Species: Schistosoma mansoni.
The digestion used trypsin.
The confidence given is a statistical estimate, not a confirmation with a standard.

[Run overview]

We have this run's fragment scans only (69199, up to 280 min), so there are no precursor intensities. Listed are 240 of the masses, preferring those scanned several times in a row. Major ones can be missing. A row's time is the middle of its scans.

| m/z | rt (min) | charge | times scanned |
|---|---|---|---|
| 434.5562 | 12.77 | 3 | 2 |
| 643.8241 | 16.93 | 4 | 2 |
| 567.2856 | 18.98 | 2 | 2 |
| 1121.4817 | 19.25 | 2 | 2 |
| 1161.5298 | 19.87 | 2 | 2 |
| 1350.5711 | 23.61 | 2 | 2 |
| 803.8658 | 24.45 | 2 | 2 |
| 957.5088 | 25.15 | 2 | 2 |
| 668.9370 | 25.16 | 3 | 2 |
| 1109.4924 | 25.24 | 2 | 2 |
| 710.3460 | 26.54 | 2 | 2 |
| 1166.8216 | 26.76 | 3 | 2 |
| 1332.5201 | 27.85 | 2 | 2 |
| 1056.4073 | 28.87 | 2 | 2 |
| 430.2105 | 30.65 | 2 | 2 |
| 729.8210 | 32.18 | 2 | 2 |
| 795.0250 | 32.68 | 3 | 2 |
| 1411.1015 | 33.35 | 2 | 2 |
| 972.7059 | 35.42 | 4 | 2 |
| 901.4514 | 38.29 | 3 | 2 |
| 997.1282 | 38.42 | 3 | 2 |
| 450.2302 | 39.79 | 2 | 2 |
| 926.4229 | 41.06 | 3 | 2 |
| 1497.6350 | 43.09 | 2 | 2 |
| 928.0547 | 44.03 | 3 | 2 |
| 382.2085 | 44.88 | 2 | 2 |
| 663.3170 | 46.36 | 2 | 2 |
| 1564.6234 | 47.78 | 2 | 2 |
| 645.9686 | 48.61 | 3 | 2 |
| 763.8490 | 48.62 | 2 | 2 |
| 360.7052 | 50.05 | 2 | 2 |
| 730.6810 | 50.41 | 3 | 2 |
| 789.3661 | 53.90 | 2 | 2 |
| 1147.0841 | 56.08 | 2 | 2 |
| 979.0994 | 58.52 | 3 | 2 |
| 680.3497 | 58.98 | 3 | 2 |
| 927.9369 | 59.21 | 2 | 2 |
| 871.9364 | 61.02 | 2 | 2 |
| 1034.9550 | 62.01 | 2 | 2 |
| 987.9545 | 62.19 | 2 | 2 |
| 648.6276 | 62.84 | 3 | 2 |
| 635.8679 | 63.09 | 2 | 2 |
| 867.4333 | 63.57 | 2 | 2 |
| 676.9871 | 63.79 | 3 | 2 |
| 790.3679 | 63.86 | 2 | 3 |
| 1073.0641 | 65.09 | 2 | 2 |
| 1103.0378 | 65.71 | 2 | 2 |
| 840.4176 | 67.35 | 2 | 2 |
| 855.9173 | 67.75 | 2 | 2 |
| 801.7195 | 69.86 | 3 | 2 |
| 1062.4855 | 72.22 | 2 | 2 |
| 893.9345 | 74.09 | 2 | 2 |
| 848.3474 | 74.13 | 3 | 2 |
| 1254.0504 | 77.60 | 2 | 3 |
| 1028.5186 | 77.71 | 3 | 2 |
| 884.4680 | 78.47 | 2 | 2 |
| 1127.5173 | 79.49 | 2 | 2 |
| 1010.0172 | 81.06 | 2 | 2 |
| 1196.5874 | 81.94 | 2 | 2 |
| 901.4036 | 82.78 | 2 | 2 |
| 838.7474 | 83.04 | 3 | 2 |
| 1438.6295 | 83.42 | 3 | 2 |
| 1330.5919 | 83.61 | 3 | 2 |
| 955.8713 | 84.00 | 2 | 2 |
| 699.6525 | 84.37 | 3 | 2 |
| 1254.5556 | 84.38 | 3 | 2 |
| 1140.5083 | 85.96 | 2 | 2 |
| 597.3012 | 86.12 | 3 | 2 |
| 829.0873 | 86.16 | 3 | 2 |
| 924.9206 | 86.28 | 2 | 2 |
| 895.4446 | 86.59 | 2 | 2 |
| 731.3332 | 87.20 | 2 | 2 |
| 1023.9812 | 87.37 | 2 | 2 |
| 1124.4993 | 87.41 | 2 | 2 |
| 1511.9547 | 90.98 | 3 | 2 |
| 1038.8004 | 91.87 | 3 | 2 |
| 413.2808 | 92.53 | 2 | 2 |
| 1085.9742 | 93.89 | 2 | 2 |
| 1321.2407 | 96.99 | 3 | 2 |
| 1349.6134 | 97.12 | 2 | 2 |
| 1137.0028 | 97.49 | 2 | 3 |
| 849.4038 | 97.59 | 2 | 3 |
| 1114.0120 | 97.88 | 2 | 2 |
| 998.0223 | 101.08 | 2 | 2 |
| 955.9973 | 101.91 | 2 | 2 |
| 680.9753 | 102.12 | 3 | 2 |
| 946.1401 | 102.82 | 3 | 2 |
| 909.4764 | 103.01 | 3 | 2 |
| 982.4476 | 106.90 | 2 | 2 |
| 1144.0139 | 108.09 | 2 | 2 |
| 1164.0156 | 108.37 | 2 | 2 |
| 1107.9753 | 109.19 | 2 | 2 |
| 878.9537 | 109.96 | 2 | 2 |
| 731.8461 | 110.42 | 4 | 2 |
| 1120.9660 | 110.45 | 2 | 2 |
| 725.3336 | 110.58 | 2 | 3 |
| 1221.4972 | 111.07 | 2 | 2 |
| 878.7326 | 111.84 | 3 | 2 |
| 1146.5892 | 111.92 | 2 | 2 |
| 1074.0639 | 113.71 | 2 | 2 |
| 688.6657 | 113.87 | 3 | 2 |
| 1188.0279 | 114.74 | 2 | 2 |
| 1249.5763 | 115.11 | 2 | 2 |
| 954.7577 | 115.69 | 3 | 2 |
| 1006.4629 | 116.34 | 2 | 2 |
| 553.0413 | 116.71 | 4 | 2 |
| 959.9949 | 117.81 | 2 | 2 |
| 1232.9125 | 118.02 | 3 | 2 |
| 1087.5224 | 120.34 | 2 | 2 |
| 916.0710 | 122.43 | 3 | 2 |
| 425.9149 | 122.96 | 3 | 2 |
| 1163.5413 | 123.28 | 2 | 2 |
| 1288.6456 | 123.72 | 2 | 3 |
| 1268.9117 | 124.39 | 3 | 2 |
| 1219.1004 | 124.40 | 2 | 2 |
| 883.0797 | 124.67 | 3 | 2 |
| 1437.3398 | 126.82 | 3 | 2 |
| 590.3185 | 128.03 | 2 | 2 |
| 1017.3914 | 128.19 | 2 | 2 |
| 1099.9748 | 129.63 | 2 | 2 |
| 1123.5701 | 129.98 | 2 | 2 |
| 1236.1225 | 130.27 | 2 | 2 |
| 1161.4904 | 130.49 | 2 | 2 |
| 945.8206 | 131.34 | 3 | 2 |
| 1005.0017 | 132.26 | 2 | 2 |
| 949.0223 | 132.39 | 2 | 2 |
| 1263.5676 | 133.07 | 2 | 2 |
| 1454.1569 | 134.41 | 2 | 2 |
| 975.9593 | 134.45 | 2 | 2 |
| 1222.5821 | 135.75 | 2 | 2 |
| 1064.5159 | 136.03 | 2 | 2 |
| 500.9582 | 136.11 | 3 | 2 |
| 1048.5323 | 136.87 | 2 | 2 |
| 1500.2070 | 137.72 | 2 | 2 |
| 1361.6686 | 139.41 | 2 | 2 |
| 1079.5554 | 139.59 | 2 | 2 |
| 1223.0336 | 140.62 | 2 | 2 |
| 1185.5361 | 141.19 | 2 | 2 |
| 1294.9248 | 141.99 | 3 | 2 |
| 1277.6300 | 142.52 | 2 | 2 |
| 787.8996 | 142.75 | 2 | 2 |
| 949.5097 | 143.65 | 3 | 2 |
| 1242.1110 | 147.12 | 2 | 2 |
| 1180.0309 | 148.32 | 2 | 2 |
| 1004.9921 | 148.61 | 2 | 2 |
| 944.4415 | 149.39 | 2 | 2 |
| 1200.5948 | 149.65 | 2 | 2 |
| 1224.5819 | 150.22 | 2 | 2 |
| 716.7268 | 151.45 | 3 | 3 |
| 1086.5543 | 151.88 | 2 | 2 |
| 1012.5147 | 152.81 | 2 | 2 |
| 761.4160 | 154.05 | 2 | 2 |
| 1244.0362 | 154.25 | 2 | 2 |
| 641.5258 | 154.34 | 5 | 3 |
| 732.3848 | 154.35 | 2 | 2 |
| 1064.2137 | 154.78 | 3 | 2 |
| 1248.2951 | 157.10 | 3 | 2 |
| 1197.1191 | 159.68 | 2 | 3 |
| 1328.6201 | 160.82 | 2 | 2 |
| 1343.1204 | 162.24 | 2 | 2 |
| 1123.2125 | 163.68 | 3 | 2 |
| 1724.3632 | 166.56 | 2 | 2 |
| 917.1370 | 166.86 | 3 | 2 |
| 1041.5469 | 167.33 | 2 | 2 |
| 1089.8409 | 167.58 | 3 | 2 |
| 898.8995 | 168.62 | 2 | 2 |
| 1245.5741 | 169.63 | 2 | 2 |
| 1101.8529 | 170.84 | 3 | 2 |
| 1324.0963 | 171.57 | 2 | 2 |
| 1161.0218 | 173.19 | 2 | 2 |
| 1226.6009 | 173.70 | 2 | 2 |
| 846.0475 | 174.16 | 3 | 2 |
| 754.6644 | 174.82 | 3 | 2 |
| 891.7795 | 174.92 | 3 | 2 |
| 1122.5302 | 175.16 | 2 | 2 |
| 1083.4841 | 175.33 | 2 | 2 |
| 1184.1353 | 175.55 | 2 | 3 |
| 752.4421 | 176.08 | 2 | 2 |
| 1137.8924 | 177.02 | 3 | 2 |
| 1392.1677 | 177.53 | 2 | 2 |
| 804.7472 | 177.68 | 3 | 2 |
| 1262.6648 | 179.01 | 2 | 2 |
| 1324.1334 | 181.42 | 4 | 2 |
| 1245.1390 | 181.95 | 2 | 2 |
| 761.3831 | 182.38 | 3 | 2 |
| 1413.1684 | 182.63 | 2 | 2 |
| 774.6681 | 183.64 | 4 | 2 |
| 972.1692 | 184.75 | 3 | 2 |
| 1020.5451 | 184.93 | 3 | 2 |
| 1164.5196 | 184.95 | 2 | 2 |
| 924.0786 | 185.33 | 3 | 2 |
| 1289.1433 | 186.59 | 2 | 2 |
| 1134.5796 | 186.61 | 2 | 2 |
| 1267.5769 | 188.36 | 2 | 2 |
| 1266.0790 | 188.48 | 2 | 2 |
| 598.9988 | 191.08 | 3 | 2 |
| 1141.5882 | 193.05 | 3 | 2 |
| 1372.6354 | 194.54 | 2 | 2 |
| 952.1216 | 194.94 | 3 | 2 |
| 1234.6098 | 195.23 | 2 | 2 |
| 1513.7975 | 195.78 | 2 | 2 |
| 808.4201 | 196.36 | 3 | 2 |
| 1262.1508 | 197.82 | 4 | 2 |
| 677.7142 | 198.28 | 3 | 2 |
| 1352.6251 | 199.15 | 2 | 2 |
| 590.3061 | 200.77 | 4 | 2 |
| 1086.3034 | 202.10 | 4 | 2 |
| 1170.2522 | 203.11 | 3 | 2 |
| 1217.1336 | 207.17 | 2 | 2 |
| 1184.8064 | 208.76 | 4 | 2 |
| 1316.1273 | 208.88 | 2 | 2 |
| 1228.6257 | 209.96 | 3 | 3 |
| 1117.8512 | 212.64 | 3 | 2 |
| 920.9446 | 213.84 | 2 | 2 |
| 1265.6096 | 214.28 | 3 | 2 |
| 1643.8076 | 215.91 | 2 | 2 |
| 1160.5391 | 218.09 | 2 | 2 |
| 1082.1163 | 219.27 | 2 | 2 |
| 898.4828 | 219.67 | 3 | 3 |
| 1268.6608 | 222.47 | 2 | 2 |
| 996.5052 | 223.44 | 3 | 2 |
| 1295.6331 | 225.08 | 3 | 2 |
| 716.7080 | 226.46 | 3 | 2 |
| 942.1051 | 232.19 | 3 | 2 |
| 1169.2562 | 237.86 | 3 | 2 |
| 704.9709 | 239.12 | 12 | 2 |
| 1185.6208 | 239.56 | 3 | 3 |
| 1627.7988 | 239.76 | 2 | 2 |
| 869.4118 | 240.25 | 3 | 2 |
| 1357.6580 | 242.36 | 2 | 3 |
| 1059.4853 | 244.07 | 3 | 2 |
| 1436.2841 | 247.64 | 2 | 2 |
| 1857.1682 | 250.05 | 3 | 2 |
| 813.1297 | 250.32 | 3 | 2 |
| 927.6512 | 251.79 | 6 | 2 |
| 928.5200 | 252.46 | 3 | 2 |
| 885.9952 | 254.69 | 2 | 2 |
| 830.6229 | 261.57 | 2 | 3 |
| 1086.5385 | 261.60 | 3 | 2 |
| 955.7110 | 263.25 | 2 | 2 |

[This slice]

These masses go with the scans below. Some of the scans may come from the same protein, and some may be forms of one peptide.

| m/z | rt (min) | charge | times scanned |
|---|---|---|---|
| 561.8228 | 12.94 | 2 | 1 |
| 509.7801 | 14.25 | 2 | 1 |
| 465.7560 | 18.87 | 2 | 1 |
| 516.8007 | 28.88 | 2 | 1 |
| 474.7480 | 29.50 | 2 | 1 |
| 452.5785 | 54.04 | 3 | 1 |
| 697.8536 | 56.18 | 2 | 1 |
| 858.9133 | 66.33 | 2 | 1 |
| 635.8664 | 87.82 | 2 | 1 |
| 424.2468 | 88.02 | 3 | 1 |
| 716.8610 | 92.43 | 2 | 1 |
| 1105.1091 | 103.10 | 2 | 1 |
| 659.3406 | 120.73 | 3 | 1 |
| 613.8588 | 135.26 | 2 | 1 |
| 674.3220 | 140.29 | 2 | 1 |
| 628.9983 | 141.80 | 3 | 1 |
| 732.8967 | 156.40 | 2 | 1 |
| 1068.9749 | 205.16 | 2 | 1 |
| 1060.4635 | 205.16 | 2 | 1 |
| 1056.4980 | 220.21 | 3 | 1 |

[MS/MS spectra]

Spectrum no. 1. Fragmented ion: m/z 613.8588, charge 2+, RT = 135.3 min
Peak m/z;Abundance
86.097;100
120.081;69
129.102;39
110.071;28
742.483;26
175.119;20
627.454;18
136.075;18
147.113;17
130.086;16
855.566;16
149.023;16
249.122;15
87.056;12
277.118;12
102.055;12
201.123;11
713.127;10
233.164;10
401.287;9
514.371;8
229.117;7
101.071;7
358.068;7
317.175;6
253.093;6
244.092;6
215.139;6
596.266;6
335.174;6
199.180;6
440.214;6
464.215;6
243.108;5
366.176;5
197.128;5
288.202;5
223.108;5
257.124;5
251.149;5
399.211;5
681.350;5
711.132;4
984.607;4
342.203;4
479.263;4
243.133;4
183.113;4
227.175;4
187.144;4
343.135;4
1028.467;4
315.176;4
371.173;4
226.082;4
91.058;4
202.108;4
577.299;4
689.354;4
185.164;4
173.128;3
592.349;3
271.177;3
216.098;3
Putative peptide: AGNELDLILIR
How sure: confident, 99%
Alternatives: none found
Protein: PDZ domain-containing protein (A0A5K4F5C9)
Annotation: imm. L/I at 86.097, imm. N at 87.056, a2 at 101.071, imm. E at 102.055, y1 at 175.119, b3-NH3 at 226.082, b3 at 243.108, y2-NH3 at 271.177, y2 at 288.202, int LDL at 342.203, y3 at 401.287, y4 at 514.371, y5 at 627.454, y6 at 742.483, y7 at 855.566, y8 at 984.607

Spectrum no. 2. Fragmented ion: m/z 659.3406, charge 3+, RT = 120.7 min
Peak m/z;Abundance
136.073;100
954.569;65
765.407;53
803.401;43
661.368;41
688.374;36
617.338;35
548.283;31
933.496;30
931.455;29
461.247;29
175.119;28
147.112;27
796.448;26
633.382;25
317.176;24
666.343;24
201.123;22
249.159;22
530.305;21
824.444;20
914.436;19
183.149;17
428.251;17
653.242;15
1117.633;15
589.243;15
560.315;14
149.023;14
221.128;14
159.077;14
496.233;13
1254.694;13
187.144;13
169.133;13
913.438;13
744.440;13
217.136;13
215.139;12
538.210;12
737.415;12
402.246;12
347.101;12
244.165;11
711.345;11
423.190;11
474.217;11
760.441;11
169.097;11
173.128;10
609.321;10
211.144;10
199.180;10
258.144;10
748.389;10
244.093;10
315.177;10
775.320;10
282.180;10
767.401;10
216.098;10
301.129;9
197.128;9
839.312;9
Putative peptide: IYC(cam)ADVHYPLALVGTAGR
How sure: probable, 90%
Alternatives: none found
Protein: mRNA export protein rae1-related (G4VQN0)
Annotation: imm. Y at 136.073, y1 at 175.119, a2 at 249.159, int VGT at 258.144, int PLA at 282.180, int C(cam)AD at 347.101, y5 at 461.247, y6 at 560.315, y8 at 744.440, y10 at 954.569, y11 at 1117.633, y12 at 1254.694

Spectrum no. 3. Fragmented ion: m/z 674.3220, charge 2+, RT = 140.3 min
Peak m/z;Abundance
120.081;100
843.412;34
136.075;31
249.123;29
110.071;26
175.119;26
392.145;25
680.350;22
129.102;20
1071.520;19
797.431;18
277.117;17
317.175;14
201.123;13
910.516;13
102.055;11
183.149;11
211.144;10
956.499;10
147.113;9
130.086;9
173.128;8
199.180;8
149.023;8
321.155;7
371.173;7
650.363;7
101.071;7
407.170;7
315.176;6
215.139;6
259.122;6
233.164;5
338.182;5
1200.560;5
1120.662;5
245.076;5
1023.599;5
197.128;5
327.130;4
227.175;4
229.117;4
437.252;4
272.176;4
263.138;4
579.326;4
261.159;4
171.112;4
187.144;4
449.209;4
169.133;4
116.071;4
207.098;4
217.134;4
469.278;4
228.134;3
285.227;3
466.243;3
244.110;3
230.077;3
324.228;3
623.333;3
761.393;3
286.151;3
Putative peptide: FEDIYGWVYR
How sure: confident, 99%
Alternatives: none found
Protein: Dyp-type peroxidase (A0A5K4F5W5)
Annotation: imm. E at 102.055, imm. F at 120.081, imm. Y at 136.075, y1 at 175.119, int DI-CO at 201.123, int DI at 229.117, int GW at 244.110, int ED at 245.076, a2 at 249.123, int VY at 263.138, b2 at 277.117, y2-NH3 at 321.155, y2 at 338.182, b3 at 392.145, int YGW at 407.170, y3 at 437.252, y4 at 623.333, y5 at 680.350, y6 at 843.412, y7 at 956.499, y8 at 1071.520, y9 at 1200.560

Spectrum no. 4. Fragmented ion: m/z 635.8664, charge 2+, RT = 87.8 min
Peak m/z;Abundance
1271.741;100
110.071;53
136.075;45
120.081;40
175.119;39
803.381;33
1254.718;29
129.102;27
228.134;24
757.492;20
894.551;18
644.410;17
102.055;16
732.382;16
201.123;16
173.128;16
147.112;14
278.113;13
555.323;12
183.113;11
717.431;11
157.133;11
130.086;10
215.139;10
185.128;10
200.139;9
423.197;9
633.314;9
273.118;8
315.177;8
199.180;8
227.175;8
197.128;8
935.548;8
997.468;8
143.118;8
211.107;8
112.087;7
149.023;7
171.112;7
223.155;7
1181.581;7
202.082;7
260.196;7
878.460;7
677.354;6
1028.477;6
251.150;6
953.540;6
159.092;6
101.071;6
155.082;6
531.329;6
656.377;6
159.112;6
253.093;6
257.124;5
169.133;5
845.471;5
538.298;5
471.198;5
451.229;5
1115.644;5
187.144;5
Putative peptide: YNVHLLIVGSR
How sure: confident, 99%
Alternatives: none found
Protein: Usp domain-containing protein (G4V5S2)
Annotation: imm. H at 110.071, imm. R-NH3 at 112.087, imm. Y at 136.075, y1 at 175.119, b2 at 278.113, y5 at 531.329, y6 at 644.410, y7 at 757.492, y8 at 894.551

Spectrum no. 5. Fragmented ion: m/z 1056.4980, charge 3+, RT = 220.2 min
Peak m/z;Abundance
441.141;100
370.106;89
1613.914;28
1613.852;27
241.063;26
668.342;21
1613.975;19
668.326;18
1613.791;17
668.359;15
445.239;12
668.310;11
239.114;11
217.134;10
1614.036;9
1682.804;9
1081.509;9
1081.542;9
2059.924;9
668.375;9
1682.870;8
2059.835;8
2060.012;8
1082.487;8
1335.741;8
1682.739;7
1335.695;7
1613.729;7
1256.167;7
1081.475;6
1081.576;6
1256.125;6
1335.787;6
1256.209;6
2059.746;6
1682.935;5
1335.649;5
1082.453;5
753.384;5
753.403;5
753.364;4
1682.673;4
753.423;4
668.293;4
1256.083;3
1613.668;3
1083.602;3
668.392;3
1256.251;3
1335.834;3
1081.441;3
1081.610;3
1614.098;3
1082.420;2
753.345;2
Putative peptide: unidentified

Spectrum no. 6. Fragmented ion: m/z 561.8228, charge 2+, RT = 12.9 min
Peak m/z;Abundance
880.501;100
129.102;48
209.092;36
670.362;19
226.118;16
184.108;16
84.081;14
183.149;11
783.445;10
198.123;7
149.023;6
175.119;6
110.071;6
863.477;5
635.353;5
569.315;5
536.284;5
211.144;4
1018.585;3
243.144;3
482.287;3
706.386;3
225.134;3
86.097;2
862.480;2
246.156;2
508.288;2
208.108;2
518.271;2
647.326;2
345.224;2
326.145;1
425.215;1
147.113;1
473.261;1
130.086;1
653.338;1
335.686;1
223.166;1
Putative peptide: NKPITSHVAR
How sure: confident, 99%
Alternatives: none found
Protein: Dyp-type peroxidase (A0A5K4F5W5)
Annotation: imm. K-NH3 at 84.081, imm. L/I at 86.097, imm. H at 110.071, y1 at 175.119, int PI-CO at 183.149, int PI at 211.144, b2-H2O at 225.134, b2-NH3 at 226.118, b2 at 243.144, y2 at 246.156, int TSH at 326.145, y6 2+ at 335.686, y3 at 345.224, int TSHV at 425.215, y4 at 482.287, int PITSH at 536.284, y5 at 569.315, int PITSHV at 635.353, y6-NH3 at 653.338, y6 at 670.362, y7 at 783.445, y8-NH3 at 863.477, y8 at 880.501

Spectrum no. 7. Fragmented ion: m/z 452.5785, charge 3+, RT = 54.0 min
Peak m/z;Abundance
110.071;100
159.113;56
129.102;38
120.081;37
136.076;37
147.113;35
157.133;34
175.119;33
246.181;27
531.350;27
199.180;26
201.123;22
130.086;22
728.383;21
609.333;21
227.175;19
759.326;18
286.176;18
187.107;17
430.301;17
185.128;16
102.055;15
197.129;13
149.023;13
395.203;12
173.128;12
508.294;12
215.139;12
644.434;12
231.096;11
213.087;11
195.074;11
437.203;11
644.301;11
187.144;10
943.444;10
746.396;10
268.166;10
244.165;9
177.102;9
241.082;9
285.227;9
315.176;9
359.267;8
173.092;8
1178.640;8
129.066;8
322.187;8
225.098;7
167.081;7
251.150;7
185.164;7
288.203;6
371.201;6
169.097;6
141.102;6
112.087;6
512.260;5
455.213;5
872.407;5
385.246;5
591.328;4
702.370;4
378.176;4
Putative peptide: SVLIAIDGSEHSK
How sure: confident, 99%
Alternatives: none found
Protein: Usp domain-containing protein (G4V5S2)
Annotation: imm. E at 102.055, imm. H at 110.071, y1-H2O at 129.102, y1-NH3 at 130.086, y1 at 147.113, a2 at 159.113, b2-H2O at 169.097, y3-H2O 2+ at 177.102, b2 at 187.107, y3 at 371.201, y6 at 644.301, y7 at 759.326, y8 at 872.407, y9 at 943.444

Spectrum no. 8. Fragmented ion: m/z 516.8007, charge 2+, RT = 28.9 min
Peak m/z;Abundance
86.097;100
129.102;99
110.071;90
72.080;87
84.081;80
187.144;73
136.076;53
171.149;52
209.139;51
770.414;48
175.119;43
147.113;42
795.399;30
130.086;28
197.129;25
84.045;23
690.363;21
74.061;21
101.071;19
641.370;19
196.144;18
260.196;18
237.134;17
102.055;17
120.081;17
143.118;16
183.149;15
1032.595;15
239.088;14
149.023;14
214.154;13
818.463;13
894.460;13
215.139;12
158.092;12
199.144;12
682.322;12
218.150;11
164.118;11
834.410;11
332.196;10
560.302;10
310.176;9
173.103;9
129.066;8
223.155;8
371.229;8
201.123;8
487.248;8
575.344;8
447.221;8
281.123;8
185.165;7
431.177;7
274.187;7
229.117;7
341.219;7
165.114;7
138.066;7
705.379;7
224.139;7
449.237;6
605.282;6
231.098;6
Putative peptide: TLKDSVELK
How sure: confident, 99%
Alternatives: none found
Protein: Dyp-type peroxidase (A0A5K4F5W5)
Annotation: imm. V at 72.080, a1 at 74.061, imm. E-H2O at 84.045, imm. K-NH3 at 84.081, imm. L/I at 86.097, imm. E at 102.055, y1-H2O at 129.102, y1-NH3 at 130.086, y1 at 147.113, a2 at 187.144, b2-H2O at 197.129, b2 at 215.139, y2 at 260.196, y3-H2O at 371.229, int DSVE at 431.177, y5 at 575.344, y6 at 690.363, y7 at 818.463, prec at 1032.595

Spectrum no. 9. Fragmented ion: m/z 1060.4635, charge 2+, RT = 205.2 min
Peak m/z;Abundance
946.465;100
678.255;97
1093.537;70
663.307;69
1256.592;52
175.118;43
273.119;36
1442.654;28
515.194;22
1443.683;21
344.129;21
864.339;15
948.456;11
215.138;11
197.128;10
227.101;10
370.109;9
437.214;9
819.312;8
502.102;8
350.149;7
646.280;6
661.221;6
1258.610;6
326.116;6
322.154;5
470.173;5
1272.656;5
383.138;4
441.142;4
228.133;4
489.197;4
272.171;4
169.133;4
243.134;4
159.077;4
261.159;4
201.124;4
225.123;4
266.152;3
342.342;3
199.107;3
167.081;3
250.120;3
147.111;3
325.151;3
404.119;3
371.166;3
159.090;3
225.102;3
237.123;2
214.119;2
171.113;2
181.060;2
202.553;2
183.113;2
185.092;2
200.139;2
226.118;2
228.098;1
Putative peptide: C(pyrocam)VTGNYWYFPSVPEFDR
How sure: likely, 70%
Alternatives: none found
Protein: Dyp-type peroxidase (A0A5K4F5W5), if the peptide is right
Annotation: int TG at 159.077, imm. W at 159.090, int PS-H2O at 167.081, int VP-CO at 169.133, y1 at 175.118, int VT-H2O at 183.113, int PS at 185.092, int VP at 197.128, int PE-CO at 199.107, int VT at 201.124, int PE at 227.101, y2-NH3 at 273.119, int YW-CO at 322.154, b3-H2O at 326.116, b3 at 344.129, int YW at 350.149, b4-H2O at 383.138, y3 at 437.214, int PEFD at 489.197, b5 at 515.194, y5-NH3 at 646.280, b6-NH3 at 661.221, y5 at 663.307, b6 at 678.255, b7 at 864.339, y8 at 946.465, y9 at 1093.537, y10 at 1256.592, y11 at 1442.654

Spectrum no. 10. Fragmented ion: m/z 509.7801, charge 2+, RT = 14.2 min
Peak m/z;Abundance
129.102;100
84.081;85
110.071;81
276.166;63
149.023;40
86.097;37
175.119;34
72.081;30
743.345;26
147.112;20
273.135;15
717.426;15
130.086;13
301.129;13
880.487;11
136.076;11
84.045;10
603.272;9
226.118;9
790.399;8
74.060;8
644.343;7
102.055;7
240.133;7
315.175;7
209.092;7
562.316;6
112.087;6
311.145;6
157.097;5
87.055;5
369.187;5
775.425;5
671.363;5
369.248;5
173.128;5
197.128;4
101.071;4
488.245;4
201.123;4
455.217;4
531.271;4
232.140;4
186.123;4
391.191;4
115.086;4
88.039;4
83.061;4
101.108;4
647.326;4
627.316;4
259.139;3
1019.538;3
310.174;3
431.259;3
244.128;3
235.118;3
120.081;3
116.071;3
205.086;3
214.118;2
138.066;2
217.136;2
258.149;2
Putative peptide: DKNVSTNLK
How sure: probable, 90%
Alternatives: none found
Protein: PDZ domain-containing protein (A0A5K4F5C9)
Annotation: imm. V at 72.081, imm. T at 74.060, imm. K-NH3 at 84.081, imm. L/I at 86.097, imm. N at 87.055, a1 at 88.039, imm. K at 101.108, y1-H2O at 129.102, y1-NH3 at 130.086, y1 at 147.112, b2-H2O at 226.118, b2 at 244.128, y5 at 562.316, b6-H2O at 627.316, y7 at 775.425

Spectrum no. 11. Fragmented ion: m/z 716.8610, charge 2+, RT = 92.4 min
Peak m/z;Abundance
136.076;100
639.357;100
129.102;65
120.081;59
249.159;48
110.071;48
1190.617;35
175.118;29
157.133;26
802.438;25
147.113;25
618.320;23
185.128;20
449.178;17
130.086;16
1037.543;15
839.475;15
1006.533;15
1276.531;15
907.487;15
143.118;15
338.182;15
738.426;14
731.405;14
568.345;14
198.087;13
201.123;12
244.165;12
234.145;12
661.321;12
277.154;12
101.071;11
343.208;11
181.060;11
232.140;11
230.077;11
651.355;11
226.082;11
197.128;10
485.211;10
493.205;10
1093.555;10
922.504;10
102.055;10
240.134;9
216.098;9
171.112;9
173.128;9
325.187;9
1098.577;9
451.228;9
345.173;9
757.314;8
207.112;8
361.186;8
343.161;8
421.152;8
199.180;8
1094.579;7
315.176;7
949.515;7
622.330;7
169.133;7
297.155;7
Putative peptide: QNPSGFALGSIEGR
How sure: confident, 99%
Alternatives: none found
Protein: mRNA export protein rae1-related (G4VQN0)
Annotation: a1 at 101.071, imm. E at 102.055, imm. F at 120.081, y1 at 175.118, b2-NH3 at 226.082, y2 at 232.140, y3 at 361.186, y6 at 618.320, y7 at 731.405, y8 at 802.438, y9 at 949.515, y10 at 1006.533, y11 at 1093.555, y12 at 1190.617

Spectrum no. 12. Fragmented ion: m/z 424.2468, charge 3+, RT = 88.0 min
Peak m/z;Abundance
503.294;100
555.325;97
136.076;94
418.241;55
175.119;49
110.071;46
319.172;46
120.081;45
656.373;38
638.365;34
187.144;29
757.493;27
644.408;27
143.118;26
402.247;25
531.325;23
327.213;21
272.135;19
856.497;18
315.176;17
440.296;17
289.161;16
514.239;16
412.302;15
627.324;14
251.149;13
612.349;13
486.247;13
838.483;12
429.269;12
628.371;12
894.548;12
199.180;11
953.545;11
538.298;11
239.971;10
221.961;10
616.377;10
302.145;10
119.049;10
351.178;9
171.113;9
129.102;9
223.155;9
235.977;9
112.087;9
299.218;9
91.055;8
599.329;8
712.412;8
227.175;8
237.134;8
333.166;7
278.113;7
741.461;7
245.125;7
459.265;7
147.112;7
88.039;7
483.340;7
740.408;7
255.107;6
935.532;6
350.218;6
The same neutral mass as scan 4, in a different charge state and at about the same time. Recurring here: that scan's b2, y1, y5, y6, y7 and y8.
Putative peptide: YNVHLLIVGSR
How sure: confident, 99%
Alternatives: none found
Protein: Usp domain-containing protein (G4V5S2)
Annotation: imm. H at 110.071, imm. R-NH3 at 112.087, imm. Y at 136.076, y1 at 175.119, y2-NH3 at 245.125, b2 at 278.113, y3-NH3 at 302.145, y3 at 319.172, int VHL at 350.218, int NVH at 351.178, y4 at 418.241, a4 at 486.247, b4 at 514.239, y5 at 531.325, a5 at 599.329, b5 at 627.324, y6 at 644.408, a6 at 712.412, b6 at 740.408, y7 at 757.493, y8 at 894.548, b8-NH3 at 935.532

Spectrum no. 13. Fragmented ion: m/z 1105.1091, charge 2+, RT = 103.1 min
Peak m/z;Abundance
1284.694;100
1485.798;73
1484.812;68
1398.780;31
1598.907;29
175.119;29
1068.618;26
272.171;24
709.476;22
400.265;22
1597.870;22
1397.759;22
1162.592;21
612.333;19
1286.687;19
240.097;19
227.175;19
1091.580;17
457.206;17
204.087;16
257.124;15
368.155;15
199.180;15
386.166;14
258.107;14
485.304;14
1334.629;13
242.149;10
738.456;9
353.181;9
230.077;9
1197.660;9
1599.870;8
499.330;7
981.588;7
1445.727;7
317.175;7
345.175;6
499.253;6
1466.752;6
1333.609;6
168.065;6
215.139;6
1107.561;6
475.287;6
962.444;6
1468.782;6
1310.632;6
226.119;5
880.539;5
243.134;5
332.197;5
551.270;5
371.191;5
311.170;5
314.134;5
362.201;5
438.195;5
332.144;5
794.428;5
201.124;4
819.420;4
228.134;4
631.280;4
Putative peptide: ILEQQLSISESTGNPIVKPR
How sure: confident, 99%
Alternatives: none found
Protein: PDZ domain-containing protein (A0A5K4F5C9)
Annotation: y1 at 175.119, a2 at 199.180, int LS at 201.124, int LE-CO at 215.139, b2 at 227.175, int EQ-H2O at 240.097, int QL at 242.149, int LE at 243.134, int QQ at 257.124, int EQ at 258.107, y2 at 272.171, int LEQ-H2O at 353.181, int EQQ-H2O at 368.155, int LEQ at 371.191, int EQQ at 386.166, y3 at 400.265, int LEQQ at 499.253, y4 at 499.330, b5 at 612.333, y6 at 709.476, b7-H2O at 794.428, y8 at 880.539, y9 at 981.588, y10 at 1068.618, y11 at 1197.660, y12 at 1284.694, y13 at 1397.759, y14 at 1484.812, y15 at 1597.870

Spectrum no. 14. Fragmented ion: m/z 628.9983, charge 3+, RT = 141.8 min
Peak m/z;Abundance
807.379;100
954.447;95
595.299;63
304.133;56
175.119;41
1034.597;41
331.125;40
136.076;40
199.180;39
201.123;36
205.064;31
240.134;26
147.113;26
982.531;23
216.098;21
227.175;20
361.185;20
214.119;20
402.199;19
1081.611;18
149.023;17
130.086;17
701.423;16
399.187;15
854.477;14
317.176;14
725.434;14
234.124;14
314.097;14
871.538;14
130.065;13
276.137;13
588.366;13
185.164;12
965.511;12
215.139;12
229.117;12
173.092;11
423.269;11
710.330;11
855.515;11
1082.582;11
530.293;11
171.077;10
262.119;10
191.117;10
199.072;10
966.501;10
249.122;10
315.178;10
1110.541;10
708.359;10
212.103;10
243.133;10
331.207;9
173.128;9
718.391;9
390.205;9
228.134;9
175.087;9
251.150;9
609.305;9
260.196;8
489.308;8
Putative peptide: TNDIVNFVQEHVQTLK
How sure: confident, 99%
Alternatives: none found
Protein: PDZ domain-containing protein (A0A5K4F5C9)
Annotation: y1-NH3 at 130.086, y1 at 147.113, b2-NH3 at 199.072, b2 at 216.098, y2 at 260.196, b3-NH3 at 314.097, b3 at 331.125, y4 at 489.308, y5 at 588.366, y6 at 725.434, y7 at 854.477, y8-NH3 at 965.511, y8 at 982.531, y9 at 1081.611

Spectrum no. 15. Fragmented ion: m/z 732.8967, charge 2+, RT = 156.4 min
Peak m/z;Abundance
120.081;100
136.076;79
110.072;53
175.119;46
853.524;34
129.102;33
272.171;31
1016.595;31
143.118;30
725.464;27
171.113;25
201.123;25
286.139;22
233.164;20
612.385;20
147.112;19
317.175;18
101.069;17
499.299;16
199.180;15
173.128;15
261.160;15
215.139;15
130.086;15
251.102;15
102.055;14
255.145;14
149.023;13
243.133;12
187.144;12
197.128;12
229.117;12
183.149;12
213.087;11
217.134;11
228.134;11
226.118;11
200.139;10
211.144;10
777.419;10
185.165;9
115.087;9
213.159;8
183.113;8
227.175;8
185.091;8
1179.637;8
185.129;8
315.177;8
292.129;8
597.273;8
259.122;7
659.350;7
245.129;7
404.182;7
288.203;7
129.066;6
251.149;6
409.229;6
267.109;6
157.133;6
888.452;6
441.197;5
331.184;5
Putative peptide: GLDYYQLLNIPR
How sure: confident, 99%
Alternatives: none found
Protein: Putative dnaj homolog subfamily B member 4 (A0A3Q0KK22)
Annotation: imm. Q at 101.069, imm. Y at 136.076, a2 at 143.118, b2 at 171.113, y1 at 175.119, y2-NH3 at 255.145, y2 at 272.171, b3 at 286.139, y4 at 499.299, y5 at 612.385, y6 at 725.464, y7 at 853.524, y8 at 1016.595, y9 at 1179.637

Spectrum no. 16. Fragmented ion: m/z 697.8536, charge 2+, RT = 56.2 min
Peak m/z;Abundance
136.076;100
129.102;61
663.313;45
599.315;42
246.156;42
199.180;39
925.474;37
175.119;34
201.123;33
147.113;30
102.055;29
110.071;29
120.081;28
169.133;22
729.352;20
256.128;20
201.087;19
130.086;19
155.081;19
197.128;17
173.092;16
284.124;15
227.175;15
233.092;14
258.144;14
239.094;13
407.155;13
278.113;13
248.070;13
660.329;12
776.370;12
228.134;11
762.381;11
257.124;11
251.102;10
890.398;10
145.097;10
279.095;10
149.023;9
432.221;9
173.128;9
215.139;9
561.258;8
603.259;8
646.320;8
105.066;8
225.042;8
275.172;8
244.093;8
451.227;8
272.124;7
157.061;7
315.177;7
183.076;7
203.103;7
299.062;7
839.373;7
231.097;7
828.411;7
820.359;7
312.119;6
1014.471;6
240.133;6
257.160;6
Putative peptide: LIYNEVPAM(ox)NSK
How sure: probable, 90%
Alternatives: none found
Protein: PDZ domain-containing protein (A0A5K4F5C9)
Annotation: imm. E at 102.055, y1-H2O at 129.102, y1-NH3 at 130.086, imm. Y at 136.076, y1 at 147.113, a2 at 199.180, b2 at 227.175, int YNE at 407.155, y6-CH4SO at 599.315, y6 at 663.313, y7 at 762.381

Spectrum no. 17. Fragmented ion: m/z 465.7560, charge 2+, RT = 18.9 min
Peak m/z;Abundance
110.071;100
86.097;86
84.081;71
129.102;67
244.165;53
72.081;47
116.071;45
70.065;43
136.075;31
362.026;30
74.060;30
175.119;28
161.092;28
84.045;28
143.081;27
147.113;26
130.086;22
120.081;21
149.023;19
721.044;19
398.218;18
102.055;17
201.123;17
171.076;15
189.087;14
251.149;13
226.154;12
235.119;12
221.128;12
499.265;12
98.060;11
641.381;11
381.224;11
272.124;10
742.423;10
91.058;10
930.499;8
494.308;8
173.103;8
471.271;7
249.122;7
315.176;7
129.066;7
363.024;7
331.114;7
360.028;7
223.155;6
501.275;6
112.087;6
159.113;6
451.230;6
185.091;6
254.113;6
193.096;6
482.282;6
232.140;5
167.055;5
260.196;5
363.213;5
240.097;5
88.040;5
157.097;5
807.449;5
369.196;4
Putative peptide: STTFIHPK
How sure: confident, 99%
Alternatives: none found
Protein: PDZ domain-containing protein (A0A5K4F5C9)
Annotation: imm. P at 70.065, imm. T at 74.060, imm. K-NH3 at 84.081, imm. L/I at 86.097, imm. H at 110.071, imm. F at 120.081, y1-H2O at 129.102, y1-NH3 at 130.086, y1 at 147.113, a2 at 161.092, b2-H2O at 171.076, b2 at 189.087, y2-H2O at 226.154, y2 at 244.165, b3-H2O at 272.124, y3-H2O at 363.213, y3 at 381.224, int FIH at 398.218, y4 at 494.308, int TFIH at 499.265, y5 at 641.381, y6 at 742.423, prec at 930.499

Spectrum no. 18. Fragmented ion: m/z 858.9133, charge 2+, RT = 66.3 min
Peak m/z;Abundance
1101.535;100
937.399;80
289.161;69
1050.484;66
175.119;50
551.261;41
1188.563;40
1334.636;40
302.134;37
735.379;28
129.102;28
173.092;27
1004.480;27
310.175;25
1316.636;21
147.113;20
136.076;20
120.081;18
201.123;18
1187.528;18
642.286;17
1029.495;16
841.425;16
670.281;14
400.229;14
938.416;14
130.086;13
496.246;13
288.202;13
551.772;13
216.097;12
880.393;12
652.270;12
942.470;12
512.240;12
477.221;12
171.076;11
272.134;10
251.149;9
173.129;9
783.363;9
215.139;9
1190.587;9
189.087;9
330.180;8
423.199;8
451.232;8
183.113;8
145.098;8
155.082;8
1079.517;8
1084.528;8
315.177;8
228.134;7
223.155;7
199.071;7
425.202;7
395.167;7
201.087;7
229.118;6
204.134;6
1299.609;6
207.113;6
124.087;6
Putative peptide: TAEVQSPPGDTVSC(cam)LR
How sure: confident, 99%
Alternatives: none found
Protein: mRNA export protein rae1-related (G4VQN0)
Annotation: a2 at 145.098, b2-H2O at 155.082, b2 at 173.092, y1 at 175.119, y2 at 288.202, b3 at 302.134, y6 at 735.379, y9 at 1004.480, y10 at 1101.535, y11 at 1188.563

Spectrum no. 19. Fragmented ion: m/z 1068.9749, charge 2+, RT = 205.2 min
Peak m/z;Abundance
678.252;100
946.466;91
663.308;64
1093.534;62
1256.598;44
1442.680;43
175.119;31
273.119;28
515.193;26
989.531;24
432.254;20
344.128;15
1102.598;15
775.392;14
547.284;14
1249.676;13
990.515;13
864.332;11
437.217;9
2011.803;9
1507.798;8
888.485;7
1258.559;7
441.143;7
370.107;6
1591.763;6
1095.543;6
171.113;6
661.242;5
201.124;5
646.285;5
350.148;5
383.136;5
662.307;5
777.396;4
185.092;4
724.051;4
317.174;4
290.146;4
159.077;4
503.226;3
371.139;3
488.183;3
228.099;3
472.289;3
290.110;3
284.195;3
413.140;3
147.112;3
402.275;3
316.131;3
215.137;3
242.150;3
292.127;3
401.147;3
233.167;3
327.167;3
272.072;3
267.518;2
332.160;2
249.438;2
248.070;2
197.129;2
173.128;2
Putative peptide: C(cam)VTGNYWYFPSVPEFDR
How sure: confident, 99%
Alternatives: none found
Protein: Dyp-type peroxidase (A0A5K4F5W5)
Annotation: int TG at 159.077, int VT-CO at 173.128, y1 at 175.119, int PS at 185.092, int VP at 197.129, int VT at 201.124, y2-NH3 at 273.119, y2 at 290.146, int FPS at 332.160, int YW at 350.148, y3 at 437.217, b5-NH3 at 515.193, y5-NH3 at 646.285, y5 at 663.308, b6-NH3 at 678.252, b7-NH3 at 864.332, y8 at 946.466, y9 at 1093.534, y10 at 1256.598, y11 at 1442.680

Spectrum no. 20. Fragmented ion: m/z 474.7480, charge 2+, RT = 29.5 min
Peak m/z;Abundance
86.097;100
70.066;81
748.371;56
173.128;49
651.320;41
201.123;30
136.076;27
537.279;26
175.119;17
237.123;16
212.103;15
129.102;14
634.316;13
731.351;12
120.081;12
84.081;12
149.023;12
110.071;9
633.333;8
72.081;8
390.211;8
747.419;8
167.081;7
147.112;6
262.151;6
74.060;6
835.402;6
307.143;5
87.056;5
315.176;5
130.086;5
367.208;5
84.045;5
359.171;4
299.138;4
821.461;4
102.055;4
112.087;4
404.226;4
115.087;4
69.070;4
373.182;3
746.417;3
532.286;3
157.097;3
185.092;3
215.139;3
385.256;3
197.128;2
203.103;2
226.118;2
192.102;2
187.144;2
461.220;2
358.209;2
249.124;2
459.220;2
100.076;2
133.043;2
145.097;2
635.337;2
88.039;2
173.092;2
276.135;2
Putative peptide: ISPNFQSR
How sure: confident, 99%
Alternatives: none found
Protein: Dyp-type peroxidase (A0A5K4F5W5)
Annotation: imm. P at 70.066, imm. Q-NH3 at 84.045, imm. L/I at 86.097, imm. N at 87.056, imm. R-NH3 at 112.087, imm. F at 120.081, int SP-CO at 157.097, int SP-H2O at 167.081, a2 at 173.128, y1 at 175.119, int SP at 185.092, b2 at 201.123, int PN at 212.103, y2 at 262.151, int FQ at 276.135, int PNF at 359.171, y3-NH3 at 373.182, y3 at 390.211, y4 at 537.279, y5 at 651.320, y6-NH3 at 731.351, y6 at 748.371, y7 at 835.402
Looks chimeric with: SLITQAGTR [z=2] - y4 at 404.226, y5 at 532.286, y6 at 633.333, y7 at 746.417

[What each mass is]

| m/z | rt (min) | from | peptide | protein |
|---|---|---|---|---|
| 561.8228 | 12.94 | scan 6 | NKPITSHVAR | Dyp-type peroxidase (A0A5K4F5W5) |
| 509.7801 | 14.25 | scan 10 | DKNVSTNLK | PDZ domain-containing protein (A0A5K4F5C9) |
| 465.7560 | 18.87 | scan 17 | STTFIHPK | PDZ domain-containing protein (A0A5K4F5C9) |
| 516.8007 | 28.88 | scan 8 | TLKDSVELK | Dyp-type peroxidase (A0A5K4F5W5) |
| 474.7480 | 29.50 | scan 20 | ISPNFQSR | Dyp-type peroxidase (A0A5K4F5W5) |
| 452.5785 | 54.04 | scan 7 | SVLIAIDGSEHSK | Usp domain-containing protein (G4V5S2) |
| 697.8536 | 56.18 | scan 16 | LIYNEVPAM(ox)NSK | PDZ domain-containing protein (A0A5K4F5C9) |
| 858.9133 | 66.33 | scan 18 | TAEVQSPPGDTVSC(cam)LR | mRNA export protein rae1-related (G4VQN0) |
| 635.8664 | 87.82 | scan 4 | YNVHLLIVGSR | Usp domain-containing protein (G4V5S2) |
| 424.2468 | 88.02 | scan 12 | YNVHLLIVGSR | Usp domain-containing protein (G4V5S2) |
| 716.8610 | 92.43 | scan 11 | QNPSGFALGSIEGR | mRNA export protein rae1-related (G4VQN0) |
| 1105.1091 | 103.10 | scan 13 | ILEQQLSISESTGNPIVKPR | PDZ domain-containing protein (A0A5K4F5C9) |
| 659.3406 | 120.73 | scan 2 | IYC(cam)ADVHYPLALVGTAGR | mRNA export protein rae1-related (G4VQN0) |
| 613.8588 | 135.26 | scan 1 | AGNELDLILIR | PDZ domain-containing protein (A0A5K4F5C9) |
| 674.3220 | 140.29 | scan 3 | FEDIYGWVYR | Dyp-type peroxidase (A0A5K4F5W5) |
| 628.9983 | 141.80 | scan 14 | TNDIVNFVQEHVQTLK | PDZ domain-containing protein (A0A5K4F5C9) |
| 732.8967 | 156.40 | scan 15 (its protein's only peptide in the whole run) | GLDYYQLLNIPR | Putative dnaj homolog subfamily B member 4 (A0A3Q0KK22) (rests on one peptide) |
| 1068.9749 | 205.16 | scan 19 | C(cam)VTGNYWYFPSVPEFDR | Dyp-type peroxidase (A0A5K4F5W5) |
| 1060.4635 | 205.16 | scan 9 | C(pyrocam)VTGNYWYFPSVPEFDR (uncertain) | Dyp-type peroxidase (A0A5K4F5W5), if the peptide is right |
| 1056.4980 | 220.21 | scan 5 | unknown | - |

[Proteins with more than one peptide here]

- Scans 1, 10, 13, 14, 16 and 17: 6 peptides of PDZ domain-containing protein (A0A5K4F5C9). These scans cover residues 114-122, 233-260, 457-467, 525-544 and 592-599 of its 709 residues.
- Scans 2, 11 and 18: 3 peptides of mRNA export protein rae1-related (G4VQN0). These scans cover residues 29-44, 171-188 and 225-238 of its 365 residues.
- Scans 3, 6, 8, 19 and 20: 5 peptides of Dyp-type peroxidase (A0A5K4F5W5). These scans cover residues 127-134, 189-198, 260-278 and 346-362 of its 374 residues. Scan 9 may belong here too.
- Scans 4, 7 and 12: 2 peptides of Usp domain-containing protein (G4V5S2). These scans cover residues 18-30 and 124-134 of its 174 residues.